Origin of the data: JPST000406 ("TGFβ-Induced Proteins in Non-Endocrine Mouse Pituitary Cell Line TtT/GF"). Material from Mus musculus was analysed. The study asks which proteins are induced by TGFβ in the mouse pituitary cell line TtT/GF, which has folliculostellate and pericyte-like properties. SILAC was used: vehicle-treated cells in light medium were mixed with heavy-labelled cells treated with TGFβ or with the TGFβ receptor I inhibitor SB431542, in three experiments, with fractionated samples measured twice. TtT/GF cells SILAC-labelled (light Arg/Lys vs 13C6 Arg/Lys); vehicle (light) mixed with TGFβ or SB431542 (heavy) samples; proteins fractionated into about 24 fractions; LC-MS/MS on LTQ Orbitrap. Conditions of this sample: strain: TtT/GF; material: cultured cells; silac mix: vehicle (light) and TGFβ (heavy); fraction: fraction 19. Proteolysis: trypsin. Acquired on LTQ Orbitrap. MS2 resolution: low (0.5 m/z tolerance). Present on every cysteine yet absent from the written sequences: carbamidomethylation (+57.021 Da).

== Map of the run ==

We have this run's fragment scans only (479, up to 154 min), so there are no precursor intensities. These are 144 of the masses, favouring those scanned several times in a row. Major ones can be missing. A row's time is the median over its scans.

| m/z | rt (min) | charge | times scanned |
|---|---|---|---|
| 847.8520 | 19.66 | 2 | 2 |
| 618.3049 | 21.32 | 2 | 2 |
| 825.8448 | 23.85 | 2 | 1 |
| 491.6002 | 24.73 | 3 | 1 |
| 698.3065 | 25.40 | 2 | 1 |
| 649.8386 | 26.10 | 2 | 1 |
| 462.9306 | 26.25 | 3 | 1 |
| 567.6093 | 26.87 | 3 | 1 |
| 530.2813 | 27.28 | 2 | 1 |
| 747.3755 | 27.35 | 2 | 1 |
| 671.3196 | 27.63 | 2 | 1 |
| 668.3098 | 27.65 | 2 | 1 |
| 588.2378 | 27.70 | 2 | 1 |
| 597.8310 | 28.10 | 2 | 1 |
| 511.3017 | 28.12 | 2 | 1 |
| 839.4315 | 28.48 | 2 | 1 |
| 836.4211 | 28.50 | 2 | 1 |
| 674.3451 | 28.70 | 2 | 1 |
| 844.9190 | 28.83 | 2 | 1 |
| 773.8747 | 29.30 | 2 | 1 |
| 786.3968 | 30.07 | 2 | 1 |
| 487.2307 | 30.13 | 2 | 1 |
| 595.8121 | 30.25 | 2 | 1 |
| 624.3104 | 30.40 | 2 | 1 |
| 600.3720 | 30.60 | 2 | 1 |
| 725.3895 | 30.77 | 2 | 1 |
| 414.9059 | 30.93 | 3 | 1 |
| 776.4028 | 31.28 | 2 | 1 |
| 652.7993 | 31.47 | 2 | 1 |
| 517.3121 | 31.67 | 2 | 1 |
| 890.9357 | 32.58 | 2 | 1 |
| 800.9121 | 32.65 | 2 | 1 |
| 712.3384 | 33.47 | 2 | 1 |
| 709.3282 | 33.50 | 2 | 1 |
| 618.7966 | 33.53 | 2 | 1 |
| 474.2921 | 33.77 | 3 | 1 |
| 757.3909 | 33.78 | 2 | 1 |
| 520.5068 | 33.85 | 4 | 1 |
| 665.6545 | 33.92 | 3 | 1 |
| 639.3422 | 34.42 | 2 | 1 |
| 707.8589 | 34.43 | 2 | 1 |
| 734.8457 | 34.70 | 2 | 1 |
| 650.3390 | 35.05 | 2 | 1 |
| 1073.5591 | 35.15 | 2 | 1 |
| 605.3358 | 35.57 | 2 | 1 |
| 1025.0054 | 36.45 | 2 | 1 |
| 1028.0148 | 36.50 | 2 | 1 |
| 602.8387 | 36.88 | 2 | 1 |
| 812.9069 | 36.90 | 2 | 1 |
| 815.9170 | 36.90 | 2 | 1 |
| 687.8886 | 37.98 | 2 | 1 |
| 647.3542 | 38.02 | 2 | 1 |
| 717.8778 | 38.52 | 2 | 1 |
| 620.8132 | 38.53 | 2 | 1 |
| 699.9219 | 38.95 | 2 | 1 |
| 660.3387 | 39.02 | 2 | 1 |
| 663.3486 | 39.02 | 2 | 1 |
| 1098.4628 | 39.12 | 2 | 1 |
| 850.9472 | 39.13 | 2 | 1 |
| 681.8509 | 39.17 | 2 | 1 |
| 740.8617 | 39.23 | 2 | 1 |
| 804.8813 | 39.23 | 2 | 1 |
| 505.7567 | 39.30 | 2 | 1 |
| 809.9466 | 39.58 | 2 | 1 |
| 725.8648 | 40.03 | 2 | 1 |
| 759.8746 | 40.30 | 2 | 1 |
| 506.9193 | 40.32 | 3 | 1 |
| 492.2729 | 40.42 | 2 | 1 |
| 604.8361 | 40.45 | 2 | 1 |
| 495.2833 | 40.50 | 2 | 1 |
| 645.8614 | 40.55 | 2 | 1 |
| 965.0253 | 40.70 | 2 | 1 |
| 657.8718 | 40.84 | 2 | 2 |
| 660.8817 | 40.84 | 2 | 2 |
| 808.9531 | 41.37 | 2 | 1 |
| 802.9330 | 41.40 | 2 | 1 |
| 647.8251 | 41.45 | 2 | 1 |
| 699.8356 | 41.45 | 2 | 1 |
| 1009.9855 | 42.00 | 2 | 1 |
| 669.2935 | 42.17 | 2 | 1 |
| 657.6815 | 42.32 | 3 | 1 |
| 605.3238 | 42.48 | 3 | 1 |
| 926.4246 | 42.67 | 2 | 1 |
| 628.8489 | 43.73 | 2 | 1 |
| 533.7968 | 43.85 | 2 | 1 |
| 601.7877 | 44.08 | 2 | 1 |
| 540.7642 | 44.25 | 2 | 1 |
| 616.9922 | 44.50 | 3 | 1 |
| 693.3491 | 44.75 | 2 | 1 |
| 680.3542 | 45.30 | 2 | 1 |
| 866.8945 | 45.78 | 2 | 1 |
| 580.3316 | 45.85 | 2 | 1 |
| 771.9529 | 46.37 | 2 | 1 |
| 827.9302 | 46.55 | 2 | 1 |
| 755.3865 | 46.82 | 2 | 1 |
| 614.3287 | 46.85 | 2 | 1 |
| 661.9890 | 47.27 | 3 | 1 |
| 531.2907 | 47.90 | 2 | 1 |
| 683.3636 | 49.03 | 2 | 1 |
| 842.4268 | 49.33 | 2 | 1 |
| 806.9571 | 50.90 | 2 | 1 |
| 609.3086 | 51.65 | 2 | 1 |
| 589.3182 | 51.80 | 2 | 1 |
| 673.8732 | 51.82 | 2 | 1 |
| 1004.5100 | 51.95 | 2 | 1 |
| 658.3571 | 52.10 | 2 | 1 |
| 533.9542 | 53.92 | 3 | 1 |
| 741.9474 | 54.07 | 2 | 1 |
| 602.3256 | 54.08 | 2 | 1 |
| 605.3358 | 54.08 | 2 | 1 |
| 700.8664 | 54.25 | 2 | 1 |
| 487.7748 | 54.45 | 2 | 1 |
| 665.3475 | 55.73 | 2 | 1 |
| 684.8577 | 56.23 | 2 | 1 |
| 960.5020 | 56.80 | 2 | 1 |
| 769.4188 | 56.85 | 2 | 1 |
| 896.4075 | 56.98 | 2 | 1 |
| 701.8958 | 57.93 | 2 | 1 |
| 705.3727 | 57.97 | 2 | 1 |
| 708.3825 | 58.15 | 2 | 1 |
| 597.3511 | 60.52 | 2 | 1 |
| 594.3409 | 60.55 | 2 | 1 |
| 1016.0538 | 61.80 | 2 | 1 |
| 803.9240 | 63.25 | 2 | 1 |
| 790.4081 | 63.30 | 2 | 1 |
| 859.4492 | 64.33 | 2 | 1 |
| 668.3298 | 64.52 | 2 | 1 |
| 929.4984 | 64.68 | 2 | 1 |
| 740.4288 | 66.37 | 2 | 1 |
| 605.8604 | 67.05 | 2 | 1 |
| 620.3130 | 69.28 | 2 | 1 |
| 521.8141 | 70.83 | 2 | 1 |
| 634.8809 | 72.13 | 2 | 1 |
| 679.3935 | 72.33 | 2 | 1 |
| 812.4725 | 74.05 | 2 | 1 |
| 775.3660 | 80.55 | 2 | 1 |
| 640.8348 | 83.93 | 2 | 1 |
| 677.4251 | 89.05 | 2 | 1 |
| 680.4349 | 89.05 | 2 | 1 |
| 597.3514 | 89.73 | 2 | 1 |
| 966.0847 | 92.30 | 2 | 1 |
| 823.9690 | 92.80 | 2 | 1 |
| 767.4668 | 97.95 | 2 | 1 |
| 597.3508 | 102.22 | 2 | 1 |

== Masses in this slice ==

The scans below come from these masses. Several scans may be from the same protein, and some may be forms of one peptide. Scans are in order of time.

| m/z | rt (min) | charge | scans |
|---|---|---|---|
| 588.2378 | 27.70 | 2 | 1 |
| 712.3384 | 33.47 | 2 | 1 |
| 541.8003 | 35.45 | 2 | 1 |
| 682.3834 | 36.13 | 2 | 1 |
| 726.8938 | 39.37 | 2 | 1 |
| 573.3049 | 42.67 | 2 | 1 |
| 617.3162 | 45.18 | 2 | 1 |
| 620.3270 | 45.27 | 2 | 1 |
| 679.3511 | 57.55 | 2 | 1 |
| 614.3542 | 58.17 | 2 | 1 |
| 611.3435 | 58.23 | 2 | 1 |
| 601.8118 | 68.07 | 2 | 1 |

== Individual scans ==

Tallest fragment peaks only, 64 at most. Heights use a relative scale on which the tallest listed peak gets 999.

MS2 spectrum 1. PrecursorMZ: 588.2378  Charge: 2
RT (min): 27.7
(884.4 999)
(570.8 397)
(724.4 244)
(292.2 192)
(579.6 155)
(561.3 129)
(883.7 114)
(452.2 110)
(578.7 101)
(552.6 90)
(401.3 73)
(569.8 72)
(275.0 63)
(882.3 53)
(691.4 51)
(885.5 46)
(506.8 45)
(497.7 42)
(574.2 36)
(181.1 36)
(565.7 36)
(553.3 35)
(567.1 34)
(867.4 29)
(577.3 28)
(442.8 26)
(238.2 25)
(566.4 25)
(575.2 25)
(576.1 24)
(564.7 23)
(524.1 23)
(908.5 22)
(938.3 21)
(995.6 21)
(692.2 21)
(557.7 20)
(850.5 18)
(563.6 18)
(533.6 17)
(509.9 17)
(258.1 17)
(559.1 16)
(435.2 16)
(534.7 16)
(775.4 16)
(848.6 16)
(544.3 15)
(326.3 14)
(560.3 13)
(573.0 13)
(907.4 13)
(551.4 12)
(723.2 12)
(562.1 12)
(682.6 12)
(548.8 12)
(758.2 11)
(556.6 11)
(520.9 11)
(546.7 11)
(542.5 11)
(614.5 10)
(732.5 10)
Putative peptide: YQCYCYGR(+6) (prob. 99%)
Protein: Fibronectin (Fn1, P11276)
Explained peaks: 181.1: y1, 238.2: y2, 275.0: b2-NH3, 292.2: b2, 401.3: y3, 442.8: y6++, 452.2: b3, 506.8: y7++, 561.3: y4, 562.1: y4 13C, 579.6: precursor-H2O++, 724.4: y5, 867.4: y6-NH3, 884.4: y6, 885.5: y6 13C, 938.3: b6

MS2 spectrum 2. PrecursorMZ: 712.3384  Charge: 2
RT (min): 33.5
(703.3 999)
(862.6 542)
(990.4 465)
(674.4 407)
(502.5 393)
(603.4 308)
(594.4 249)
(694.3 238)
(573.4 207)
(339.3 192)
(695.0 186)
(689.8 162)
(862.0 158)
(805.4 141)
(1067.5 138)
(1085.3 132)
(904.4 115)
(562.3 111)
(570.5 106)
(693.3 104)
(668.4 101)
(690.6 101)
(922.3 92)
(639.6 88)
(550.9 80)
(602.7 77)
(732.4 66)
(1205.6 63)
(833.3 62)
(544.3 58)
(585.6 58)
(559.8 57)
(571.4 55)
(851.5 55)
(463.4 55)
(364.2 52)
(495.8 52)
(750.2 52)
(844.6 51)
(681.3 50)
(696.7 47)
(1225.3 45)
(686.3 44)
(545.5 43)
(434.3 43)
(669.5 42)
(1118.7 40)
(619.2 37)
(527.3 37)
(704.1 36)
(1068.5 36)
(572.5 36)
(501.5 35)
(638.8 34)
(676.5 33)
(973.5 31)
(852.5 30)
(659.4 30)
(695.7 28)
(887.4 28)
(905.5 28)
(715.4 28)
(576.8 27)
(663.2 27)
Putative peptide: FASQQGMTAYGTR(+6) (prob. 99%)
Protein: Calponin-1 (Cnn1, Q08091)
Explained peaks: 339.3: y3, 434.3: b4, 495.8: y9++, 502.5: y4, 544.3: b5-H2O, 559.8: y10++, 562.3: b5, 573.4: y5, 594.4: y11-H2O++, 603.4: y11++, 619.2: b6, 674.4: y6, 703.3: precursor-H2O++, 732.4: b7-H2O, 750.2: b7, 805.4: y7, 833.3: b8-H2O, 844.6: y8-H2O, 851.5: b8, 852.5: b8 13C, 862.6: y8, 904.4: b9-H2O, 922.3: b9, 973.5: y9-NH3, 990.4: y9, 1067.5: b10-H2O, 1085.3: b10, 1118.7: y10, 1205.6: y11

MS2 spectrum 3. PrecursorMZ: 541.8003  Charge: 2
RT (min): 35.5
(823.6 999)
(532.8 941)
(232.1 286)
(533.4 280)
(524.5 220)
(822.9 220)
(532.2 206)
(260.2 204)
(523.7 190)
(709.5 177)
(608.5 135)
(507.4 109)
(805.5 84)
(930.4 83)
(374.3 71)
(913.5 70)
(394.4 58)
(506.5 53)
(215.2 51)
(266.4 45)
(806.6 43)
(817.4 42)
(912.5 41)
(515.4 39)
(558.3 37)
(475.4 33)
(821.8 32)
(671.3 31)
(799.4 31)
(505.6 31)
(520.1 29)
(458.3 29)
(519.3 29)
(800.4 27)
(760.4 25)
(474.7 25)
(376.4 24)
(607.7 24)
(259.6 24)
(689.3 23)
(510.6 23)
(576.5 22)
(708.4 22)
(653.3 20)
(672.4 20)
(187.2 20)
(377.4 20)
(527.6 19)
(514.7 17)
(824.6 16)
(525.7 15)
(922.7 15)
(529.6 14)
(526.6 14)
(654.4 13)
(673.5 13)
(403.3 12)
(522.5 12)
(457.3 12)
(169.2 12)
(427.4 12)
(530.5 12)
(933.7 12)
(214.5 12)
Putative peptide: CVNTTLQIK(+6) (prob. 99%)
Protein: Adenylyl cyclase-associated protein 1 (Cap1, P40124)
Explained peaks: 232.1: a2, 260.2: b2, 266.4: y2, 374.3: b3, 376.4: y3-H2O, 394.4: y3, 458.3: b4-NH3, 475.4: b4, 507.4: y4, 532.8: precursor-H2O++, 558.3: b5-H2O, 576.5: b5, 608.5: y5, 689.3: b6, 709.5: y6, 799.4: b7-H2O, 805.5: y7-H2O, 817.4: b7, 823.6: y7, 824.6: y7 13C, 912.5: b8-H2O, 913.5: b8-NH3, 930.4: b8

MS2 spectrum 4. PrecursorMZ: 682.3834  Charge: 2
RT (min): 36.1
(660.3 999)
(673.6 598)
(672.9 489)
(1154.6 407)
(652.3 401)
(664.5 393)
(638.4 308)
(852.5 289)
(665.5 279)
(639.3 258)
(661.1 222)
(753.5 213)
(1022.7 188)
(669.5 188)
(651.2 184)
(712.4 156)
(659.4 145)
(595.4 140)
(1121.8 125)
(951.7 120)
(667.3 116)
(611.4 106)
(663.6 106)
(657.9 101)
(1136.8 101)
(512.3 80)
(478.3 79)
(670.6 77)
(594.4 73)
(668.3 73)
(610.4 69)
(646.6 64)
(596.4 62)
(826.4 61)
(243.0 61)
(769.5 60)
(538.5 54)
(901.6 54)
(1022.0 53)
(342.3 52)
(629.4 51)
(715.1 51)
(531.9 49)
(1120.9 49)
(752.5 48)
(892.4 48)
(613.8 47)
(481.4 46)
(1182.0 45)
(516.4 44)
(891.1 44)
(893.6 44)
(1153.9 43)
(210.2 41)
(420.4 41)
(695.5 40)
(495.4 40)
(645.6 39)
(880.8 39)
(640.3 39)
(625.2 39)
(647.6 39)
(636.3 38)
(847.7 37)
Putative peptide: NQVAVVTGGGTGIGK(+6) (prob. 99%)
Protein: Peroxisomal trans-2-enoyl-CoA reductase (Pecr, Q99MZ7)
Explained peaks: 210.2: y2, 243.0: b2, 342.3: b3, 481.4: y5, 495.4: b5-NH3, 512.3: b5, 538.5: y6, 594.4: b6-NH3, 595.4: y7, 596.4: y7 13C, 611.4: b6, 652.3: y8, 673.6: precursor-H2O++, 695.5: b7-NH3, 712.4: b7, 752.5: b8-NH3, 753.5: y9, 769.5: b8, 826.4: b9, 852.5: y10, 951.7: y11, 1022.7: y12, 1121.8: y13, 1136.8: b13-H2O, 1154.6: b13

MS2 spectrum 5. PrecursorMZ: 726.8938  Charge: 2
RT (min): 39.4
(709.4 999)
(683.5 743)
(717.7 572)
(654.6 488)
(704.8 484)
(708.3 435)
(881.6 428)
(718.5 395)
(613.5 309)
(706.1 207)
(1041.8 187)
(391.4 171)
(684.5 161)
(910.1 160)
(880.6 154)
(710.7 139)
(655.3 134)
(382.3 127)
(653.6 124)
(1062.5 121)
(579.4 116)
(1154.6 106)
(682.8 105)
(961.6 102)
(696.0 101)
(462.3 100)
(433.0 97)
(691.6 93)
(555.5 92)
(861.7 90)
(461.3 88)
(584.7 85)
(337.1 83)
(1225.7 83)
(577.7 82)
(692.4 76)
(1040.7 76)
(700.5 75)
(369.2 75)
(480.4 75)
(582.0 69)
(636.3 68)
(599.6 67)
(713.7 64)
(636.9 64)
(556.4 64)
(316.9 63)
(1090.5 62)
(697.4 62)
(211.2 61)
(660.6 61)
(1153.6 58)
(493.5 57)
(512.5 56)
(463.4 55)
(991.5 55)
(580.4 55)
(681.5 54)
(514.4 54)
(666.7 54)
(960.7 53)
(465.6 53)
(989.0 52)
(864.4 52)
Putative peptide: NLALCPANHAPLR(+6) (prob. 99%)
Protein: Catenin beta-1 (Ctnnb1, Q02248)
Explained peaks: 211.2: b2-NH3, 391.4: y3, 462.3: y4, 599.6: y5, 613.5: y11++, 713.7: y6, 717.7: precursor-H2O++, 864.4: y8-NH3, 881.6: y8, 991.5: b9, 1041.8: y9, 1062.5: b10, 1154.6: y10, 1225.7: y11

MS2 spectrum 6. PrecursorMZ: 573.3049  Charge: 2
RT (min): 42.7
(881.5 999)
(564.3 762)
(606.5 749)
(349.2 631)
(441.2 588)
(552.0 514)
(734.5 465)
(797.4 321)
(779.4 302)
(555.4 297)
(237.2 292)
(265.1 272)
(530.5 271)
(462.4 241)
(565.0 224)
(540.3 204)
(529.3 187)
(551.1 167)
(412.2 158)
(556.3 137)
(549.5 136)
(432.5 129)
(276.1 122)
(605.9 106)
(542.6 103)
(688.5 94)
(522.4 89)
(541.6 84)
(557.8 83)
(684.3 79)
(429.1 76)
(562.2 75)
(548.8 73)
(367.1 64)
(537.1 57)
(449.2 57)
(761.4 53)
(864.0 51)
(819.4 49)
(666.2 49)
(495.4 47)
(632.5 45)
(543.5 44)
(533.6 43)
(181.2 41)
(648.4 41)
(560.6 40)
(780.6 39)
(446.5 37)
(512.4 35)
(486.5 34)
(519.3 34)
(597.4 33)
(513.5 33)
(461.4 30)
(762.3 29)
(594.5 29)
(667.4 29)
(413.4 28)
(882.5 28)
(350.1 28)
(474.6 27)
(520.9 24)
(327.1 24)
Putative peptide: TYFQGSLPAR(+6) (prob. 99%)
Protein: 2-iminobutanoate/2-iminopropanoate deaminase (Rida, P52760)
Explained peaks: 181.2: y1, 237.2: a2, 265.1: b2, 349.2: y3, 350.1: y3 13C, 412.2: b3, 413.4: b3 13C, 432.5: y8-H2O++, 441.2: y8++, 462.4: y4, 512.4: a4, 522.4: b4-H2O, 540.3: b4, 549.5: y5, 564.3: precursor-H2O++, 597.4: b5, 606.5: y6, 666.2: b6-H2O, 684.3: b6, 734.5: y7, 779.4: b7-H2O, 780.6: b7-H2O 13C, 797.4: b7, 881.5: y8, 882.5: y8 13C

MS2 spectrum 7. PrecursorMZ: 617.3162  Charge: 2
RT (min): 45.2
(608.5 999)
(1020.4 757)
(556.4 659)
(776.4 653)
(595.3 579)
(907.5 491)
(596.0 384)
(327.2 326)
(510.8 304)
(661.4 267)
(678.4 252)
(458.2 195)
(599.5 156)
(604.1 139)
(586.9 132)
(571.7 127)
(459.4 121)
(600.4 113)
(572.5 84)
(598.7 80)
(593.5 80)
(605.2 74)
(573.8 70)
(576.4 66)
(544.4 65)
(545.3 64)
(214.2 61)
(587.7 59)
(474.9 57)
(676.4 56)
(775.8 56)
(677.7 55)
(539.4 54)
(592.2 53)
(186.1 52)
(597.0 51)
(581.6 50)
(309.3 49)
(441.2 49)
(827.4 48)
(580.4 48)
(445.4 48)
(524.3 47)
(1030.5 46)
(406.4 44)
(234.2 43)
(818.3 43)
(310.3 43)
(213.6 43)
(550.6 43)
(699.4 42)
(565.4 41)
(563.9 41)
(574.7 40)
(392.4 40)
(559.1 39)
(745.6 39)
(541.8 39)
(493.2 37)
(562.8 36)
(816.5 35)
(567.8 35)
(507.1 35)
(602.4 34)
Putative peptide: NVLMYGPPGTGK (prob. 99%)
Protein: ATPase family AAA domain-containing protein 3A (Atad3a, Q925I1)
Explained peaks: 214.2: b2, 309.3: b3-H2O, 327.2: b3, 458.2: b4, 510.8: y10++, 556.4: y6, 604.1: b5-NH3, 605.2: b5-NH3 13C, 608.5: precursor-H2O++, 661.4: b6-NH3, 678.4: b6, 776.4: y8, 907.5: y9, 1020.4: y10, 1030.5: b10

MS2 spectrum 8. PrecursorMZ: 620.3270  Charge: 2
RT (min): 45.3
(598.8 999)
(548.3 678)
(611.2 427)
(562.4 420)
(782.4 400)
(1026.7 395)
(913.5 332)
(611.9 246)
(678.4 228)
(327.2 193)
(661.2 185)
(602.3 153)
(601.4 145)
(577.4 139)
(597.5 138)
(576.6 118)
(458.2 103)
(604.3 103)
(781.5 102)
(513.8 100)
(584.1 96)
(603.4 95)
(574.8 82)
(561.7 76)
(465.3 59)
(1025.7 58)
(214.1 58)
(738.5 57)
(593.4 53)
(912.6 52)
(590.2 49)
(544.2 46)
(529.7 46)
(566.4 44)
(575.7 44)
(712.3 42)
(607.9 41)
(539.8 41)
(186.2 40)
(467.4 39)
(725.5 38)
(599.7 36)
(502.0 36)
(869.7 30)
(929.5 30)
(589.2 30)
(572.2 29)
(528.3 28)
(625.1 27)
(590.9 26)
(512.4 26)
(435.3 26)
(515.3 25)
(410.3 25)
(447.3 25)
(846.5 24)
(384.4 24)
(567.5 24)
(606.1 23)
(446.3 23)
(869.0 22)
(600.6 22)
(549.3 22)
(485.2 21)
Compared with scan 7, the neutral mass is about 6.02 Da heavier. The peaks in common include scan 7's b2, b3, b4 and b6. Moved by the same mass, divided by the ion's charge: scan 7's y6 to 562.4, y8 to 782.4, y9 to 913.5, y10 to 1026.7, y10++ to 513.8.
Putative peptide: NVLMYGPPGTGK(+6) (prob. 99%)
Protein: ATPase family AAA domain-containing protein 3A (Atad3a, Q925I1)
Explained peaks: 186.2: a2, 214.1: b2, 327.2: b3, 447.3: y5-H2O, 458.2: b4, 465.3: y5, 513.8: y10++, 562.4: y6, 593.4: a5, 601.4: y7-H2O, 602.3: y7-NH3, 604.3: b5-NH3, 611.2: precursor-H2O++, 661.2: b6-NH3, 678.4: b6, 782.4: y8, 913.5: y9, 929.5: b9, 1026.7: y10

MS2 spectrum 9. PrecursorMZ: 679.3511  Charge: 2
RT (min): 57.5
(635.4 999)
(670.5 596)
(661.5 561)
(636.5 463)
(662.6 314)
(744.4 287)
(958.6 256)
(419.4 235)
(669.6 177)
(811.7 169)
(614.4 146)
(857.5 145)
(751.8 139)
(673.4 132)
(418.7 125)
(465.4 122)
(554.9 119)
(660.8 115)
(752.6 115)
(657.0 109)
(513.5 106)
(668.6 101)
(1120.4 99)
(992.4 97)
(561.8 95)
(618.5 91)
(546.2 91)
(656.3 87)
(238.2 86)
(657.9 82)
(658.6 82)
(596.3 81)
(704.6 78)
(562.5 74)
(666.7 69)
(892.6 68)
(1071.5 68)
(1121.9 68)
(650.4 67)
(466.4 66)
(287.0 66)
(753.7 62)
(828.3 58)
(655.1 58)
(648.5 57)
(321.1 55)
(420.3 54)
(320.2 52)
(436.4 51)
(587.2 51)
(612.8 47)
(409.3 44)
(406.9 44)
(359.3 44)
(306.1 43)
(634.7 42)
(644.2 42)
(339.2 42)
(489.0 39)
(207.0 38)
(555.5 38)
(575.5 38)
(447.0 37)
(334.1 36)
Putative peptide: NTALTLACFQGR(+6) (prob. 99%)
Protein: Ankyrin repeat and KH domain containing 1 (Ankhd1, E9PUR0)
Explained peaks: 238.2: y2, 287.0: b3, 513.5: y4, 596.3: b6-H2O, 614.4: b6, 656.3: y5-NH3, 670.5: precursor-H2O++, 673.4: y5, 744.4: y6, 828.3: b8-NH3, 857.5: y7, 958.6: y8, 992.4: b9, 1071.5: y9, 1120.4: b10

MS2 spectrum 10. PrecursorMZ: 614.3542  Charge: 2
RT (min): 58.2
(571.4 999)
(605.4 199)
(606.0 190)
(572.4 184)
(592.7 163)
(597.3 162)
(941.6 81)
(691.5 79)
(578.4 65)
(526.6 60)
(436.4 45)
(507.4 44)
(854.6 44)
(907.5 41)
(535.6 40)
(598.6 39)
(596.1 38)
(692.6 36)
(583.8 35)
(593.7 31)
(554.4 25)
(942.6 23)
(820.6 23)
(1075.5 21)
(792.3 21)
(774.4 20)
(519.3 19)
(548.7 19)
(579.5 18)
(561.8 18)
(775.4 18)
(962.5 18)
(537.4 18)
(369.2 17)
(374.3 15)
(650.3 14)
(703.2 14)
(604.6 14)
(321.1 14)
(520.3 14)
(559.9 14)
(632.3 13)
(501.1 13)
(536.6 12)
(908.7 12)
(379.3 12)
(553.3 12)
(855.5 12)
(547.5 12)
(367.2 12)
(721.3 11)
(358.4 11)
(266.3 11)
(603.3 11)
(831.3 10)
Putative peptide: TGQSYLAAGLLK(+6) (prob. 99%)
Protein: Peroxisomal trans-2-enoyl-CoA reductase (Pecr, Q99MZ7)
Explained peaks: 436.4: y4, 507.4: y5, 535.6: y10++, 578.4: y6, 579.5: y6 13C, 605.4: precursor-H2O++, 691.5: y7, 692.6: y7 13C, 792.3: b8, 854.6: y8, 855.5: y8 13C, 941.6: y9, 942.6: y9 13C, 1075.5: b11

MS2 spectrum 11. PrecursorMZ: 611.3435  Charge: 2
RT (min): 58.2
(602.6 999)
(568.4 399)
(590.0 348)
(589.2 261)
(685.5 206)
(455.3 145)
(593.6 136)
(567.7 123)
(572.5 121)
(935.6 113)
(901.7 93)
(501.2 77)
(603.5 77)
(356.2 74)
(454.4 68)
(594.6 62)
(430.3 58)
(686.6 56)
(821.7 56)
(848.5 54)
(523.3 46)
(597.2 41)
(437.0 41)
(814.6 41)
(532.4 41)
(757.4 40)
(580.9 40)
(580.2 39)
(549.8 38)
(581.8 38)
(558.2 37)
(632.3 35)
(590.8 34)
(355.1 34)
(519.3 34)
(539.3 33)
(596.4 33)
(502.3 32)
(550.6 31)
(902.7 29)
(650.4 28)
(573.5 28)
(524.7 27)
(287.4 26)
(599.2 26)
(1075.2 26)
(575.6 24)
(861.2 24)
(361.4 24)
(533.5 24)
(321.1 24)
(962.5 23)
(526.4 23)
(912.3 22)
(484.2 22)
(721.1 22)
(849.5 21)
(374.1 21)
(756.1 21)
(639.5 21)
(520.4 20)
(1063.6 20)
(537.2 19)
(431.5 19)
Against scan 10, the neutral mass is about 6.02 Da lighter. Shifted by that mass: scan 10's y4 to 430.3, y6 to 572.5, y7 to 685.5, y8 to 848.5, y9 to 935.6.
Putative peptide: TGQSYLAAGLLK (prob. 99%)
Protein: Peroxisomal trans-2-enoyl-CoA reductase (Pecr, Q99MZ7)
Explained peaks: 356.2: b4-H2O, 374.1: b4, 430.3: y4, 431.5: y4 13C, 519.3: b5-H2O, 537.2: b5, 572.5: y6, 573.5: y6 13C, 602.6: precursor-H2O++, 632.3: b6-H2O, 650.4: b6, 685.5: y7, 686.6: y7 13C, 848.5: y8, 849.5: b9, 935.6: y9, 962.5: b10

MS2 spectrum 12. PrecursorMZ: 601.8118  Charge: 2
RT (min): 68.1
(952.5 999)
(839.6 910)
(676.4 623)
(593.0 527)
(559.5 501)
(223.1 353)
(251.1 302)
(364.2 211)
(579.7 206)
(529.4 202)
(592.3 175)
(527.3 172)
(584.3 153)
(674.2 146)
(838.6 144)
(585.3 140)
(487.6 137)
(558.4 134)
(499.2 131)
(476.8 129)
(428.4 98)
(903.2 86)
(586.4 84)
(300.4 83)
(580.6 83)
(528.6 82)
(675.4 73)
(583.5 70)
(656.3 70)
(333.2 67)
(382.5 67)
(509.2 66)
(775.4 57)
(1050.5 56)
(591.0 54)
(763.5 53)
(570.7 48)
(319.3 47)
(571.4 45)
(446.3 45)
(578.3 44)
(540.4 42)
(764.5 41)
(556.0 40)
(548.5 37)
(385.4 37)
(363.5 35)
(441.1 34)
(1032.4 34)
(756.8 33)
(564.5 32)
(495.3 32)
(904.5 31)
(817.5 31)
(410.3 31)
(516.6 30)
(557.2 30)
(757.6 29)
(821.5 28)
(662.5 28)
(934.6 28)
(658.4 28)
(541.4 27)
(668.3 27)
Putative peptide: SYLYFTQFK(+6) (prob. 99%)
Protein: Myeloid-derived growth factor (Mydgf, Q9CPT4)
Explained peaks: 223.1: a2, 251.1: b2, 300.4: y2, 364.2: b3, 410.3: y3-H2O, 428.4: y3, 476.8: y7++, 499.2: a4, 509.2: b4-H2O, 527.3: b4, 529.4: y4, 558.4: y8++, 593.0: precursor-H2O++, 656.3: b5-H2O, 658.4: y5-H2O, 674.2: b5, 676.4: y5, 775.4: b6, 821.5: y6-H2O, 839.6: y6, 903.2: b7, 934.6: y7-H2O, 952.5: y7, 1032.4: b8-H2O, 1050.5: b8

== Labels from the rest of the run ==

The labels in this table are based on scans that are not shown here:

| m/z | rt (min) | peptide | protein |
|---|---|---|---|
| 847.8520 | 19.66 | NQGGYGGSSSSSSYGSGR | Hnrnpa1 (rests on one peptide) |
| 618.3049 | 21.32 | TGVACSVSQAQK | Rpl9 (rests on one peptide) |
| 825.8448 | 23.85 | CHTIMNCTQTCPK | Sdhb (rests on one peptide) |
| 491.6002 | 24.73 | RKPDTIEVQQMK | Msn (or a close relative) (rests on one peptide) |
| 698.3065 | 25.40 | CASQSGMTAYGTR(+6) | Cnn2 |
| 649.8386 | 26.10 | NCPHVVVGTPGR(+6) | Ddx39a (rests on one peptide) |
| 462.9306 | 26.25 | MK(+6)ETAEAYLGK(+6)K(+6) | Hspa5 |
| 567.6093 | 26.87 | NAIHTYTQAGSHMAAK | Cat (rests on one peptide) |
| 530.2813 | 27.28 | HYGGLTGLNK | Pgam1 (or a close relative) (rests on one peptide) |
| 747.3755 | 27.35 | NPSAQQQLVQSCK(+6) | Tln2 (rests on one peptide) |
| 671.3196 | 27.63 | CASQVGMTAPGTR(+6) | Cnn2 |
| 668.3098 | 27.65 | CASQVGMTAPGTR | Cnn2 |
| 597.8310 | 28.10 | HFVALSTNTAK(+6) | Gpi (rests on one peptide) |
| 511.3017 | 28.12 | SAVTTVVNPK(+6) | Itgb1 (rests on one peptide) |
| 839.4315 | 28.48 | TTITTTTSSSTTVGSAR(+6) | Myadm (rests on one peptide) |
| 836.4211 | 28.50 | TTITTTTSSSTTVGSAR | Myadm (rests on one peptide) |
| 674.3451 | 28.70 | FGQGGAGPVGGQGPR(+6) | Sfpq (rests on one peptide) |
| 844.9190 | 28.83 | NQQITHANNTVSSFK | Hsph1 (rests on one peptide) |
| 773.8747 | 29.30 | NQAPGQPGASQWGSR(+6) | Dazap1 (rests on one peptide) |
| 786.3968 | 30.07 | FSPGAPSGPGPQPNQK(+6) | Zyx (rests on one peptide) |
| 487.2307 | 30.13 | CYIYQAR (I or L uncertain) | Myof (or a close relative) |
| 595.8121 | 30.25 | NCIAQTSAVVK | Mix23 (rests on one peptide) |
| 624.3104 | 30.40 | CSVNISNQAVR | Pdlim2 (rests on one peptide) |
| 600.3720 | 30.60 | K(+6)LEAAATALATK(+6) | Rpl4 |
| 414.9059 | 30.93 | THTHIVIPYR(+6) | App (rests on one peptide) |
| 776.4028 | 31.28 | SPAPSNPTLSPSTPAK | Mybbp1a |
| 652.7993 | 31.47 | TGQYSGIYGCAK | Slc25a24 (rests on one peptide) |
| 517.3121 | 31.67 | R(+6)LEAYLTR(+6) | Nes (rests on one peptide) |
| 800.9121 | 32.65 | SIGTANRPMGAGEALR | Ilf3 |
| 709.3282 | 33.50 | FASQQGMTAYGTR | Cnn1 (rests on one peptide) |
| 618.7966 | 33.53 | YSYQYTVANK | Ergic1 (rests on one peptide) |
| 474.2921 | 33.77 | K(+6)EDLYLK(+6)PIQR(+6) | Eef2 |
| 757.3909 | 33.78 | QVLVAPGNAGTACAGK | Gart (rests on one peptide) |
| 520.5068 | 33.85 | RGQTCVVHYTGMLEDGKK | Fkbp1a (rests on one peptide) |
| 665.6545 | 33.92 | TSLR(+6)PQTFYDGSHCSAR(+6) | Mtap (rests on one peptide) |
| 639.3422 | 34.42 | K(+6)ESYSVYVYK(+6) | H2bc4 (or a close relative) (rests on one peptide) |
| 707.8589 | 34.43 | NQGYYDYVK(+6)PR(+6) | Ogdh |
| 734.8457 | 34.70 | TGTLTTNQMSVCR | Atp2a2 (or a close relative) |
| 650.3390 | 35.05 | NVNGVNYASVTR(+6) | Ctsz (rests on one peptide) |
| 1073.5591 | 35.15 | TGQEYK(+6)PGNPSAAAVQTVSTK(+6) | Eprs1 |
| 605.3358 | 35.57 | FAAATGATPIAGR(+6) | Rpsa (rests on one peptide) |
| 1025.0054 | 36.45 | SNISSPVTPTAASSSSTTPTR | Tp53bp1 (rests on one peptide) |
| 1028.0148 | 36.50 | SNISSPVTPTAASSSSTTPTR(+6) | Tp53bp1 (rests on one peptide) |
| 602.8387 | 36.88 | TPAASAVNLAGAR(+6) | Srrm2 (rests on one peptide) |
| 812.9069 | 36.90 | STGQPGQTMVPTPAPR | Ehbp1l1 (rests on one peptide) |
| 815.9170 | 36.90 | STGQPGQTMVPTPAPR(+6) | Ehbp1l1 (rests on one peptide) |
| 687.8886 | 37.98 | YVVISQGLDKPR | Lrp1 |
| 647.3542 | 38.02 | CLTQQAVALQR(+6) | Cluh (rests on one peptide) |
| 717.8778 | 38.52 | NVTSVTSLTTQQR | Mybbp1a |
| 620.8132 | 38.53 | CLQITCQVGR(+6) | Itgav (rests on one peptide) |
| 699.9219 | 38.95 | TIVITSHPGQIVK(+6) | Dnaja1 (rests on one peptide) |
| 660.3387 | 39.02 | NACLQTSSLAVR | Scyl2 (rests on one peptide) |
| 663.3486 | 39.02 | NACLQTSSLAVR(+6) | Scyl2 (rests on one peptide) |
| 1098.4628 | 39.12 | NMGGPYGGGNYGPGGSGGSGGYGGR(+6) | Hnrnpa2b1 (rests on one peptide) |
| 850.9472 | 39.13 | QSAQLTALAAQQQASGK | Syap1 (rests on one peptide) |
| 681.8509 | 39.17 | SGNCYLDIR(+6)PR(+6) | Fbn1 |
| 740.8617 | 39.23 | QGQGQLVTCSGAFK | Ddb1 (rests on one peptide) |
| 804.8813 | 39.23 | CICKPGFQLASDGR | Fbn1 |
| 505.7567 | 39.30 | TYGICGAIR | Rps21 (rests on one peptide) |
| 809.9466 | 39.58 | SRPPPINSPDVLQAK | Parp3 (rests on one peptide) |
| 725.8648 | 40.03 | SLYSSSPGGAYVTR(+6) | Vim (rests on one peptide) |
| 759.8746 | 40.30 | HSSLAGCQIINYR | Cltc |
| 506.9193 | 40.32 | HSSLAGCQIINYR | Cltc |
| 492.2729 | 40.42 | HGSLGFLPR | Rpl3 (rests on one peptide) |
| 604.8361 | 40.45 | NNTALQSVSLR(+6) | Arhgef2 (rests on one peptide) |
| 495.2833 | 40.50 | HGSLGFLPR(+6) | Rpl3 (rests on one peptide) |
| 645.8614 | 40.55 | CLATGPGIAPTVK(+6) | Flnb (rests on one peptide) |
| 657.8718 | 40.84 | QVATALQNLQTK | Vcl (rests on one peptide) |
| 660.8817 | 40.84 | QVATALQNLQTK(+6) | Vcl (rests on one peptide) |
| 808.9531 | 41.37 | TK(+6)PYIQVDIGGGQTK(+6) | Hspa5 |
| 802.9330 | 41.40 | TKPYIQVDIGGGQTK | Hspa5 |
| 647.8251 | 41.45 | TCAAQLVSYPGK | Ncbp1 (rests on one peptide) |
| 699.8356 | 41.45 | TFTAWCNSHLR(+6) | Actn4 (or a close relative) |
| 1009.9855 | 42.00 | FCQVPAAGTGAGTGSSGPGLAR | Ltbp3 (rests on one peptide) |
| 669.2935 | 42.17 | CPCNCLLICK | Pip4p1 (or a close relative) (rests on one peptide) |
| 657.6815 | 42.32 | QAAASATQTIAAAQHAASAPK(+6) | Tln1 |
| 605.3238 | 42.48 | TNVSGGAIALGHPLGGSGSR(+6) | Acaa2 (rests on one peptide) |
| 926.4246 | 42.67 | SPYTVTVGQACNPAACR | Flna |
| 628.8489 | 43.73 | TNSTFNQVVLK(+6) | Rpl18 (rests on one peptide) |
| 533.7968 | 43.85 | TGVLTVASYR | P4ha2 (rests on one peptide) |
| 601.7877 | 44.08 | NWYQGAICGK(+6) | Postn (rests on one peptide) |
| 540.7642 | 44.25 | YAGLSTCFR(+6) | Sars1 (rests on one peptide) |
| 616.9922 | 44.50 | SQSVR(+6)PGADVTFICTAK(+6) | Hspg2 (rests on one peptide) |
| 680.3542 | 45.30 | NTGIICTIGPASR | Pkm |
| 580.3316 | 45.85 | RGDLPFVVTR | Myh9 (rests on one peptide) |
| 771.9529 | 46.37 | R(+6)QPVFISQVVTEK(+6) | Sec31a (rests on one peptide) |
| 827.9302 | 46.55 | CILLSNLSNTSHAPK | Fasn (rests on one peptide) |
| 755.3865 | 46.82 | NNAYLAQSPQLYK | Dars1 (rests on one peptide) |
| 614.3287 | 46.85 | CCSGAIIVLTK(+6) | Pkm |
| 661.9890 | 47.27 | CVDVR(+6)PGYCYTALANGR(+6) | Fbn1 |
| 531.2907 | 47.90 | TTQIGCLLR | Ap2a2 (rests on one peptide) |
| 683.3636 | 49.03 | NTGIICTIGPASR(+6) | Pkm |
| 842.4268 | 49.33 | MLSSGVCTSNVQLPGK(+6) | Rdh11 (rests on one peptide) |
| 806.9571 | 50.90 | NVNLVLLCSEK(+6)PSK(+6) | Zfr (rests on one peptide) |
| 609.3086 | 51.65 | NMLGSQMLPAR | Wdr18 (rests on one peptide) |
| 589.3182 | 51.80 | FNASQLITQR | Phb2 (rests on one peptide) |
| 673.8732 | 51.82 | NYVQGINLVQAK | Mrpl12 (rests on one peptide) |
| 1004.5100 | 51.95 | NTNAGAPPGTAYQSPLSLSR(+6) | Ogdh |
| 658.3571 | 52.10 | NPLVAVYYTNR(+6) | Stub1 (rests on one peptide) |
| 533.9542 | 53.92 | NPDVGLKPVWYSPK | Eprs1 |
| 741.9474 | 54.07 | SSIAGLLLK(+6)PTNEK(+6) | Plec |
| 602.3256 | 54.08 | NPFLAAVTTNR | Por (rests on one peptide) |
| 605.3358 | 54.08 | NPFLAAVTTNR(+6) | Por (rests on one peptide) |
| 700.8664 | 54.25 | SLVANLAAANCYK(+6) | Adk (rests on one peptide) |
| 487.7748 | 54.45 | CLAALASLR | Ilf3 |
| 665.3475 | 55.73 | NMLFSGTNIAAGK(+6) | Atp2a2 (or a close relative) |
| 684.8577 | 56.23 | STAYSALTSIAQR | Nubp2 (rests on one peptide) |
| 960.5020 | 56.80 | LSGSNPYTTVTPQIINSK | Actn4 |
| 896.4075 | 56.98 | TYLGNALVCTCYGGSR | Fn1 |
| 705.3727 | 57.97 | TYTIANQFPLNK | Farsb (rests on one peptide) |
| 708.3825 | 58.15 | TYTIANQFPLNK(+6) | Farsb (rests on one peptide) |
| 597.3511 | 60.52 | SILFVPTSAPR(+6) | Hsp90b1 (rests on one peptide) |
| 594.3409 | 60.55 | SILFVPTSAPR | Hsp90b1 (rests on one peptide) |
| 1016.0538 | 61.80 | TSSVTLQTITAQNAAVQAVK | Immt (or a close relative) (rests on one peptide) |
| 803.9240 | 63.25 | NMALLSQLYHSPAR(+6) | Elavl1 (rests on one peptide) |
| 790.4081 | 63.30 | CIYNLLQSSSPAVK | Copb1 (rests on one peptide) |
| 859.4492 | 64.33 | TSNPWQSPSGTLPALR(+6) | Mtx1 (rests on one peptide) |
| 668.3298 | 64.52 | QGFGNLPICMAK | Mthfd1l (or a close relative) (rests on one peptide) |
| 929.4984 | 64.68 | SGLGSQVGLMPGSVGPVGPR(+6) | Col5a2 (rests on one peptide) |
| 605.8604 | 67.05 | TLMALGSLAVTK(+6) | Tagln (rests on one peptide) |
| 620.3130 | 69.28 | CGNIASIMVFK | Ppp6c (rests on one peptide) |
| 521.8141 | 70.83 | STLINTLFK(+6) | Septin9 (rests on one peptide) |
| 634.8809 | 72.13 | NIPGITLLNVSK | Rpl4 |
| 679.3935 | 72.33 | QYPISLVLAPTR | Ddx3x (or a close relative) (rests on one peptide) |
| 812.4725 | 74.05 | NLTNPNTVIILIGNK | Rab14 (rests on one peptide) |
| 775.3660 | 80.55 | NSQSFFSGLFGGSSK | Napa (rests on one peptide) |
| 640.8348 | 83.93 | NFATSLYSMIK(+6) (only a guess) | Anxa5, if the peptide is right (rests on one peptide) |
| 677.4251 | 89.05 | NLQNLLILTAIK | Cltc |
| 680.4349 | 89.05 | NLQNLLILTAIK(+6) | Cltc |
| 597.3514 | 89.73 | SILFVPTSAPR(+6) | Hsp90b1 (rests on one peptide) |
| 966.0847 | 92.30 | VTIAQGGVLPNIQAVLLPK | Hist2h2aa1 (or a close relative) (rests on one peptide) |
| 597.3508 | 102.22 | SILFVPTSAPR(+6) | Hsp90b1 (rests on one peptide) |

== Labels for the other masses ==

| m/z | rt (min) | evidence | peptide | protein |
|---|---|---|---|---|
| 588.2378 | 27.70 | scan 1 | YQCYCYGR(+6) | Fn1 |
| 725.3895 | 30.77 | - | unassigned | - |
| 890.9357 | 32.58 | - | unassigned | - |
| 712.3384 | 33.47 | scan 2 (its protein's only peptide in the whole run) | FASQQGMTAYGTR(+6) | Cnn1 (rests on one peptide) |
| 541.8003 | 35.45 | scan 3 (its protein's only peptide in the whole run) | CVNTTLQIK(+6) | Cap1 (rests on one peptide) |
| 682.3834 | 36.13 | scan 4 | NQVAVVTGGGTGIGK(+6) | Pecr |
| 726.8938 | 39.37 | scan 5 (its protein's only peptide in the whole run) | NLALCPANHAPLR(+6) | Ctnnb1 (rests on one peptide) |
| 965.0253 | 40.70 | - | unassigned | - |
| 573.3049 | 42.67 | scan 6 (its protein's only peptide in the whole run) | TYFQGSLPAR(+6) | Rida (rests on one peptide) |
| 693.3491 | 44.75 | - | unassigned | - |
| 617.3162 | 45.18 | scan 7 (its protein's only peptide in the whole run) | NVLMYGPPGTGK | Atad3a (rests on one peptide) |
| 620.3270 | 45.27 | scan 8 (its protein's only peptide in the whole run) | NVLMYGPPGTGK(+6) | Atad3a (rests on one peptide) |
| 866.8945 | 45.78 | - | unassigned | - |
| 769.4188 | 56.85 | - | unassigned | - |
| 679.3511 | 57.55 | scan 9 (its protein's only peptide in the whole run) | NTALTLACFQGR(+6) | Ankhd1 (rests on one peptide) |
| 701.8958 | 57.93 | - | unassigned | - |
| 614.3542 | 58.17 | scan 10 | TGQSYLAAGLLK(+6) | Pecr |
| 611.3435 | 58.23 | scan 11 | TGQSYLAAGLLK | Pecr |
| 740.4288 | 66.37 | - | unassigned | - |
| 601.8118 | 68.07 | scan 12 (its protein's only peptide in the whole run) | SYLYFTQFK(+6) | Mydgf (rests on one peptide) |
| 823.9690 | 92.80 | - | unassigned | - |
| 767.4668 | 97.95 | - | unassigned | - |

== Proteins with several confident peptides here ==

- Scans 4, 10 and 11: 2 peptides of Peroxisomal trans-2-enoyl-CoA reductase (Pecr, Q99MZ7). These scans cover residues 6-32 of its 303 residues.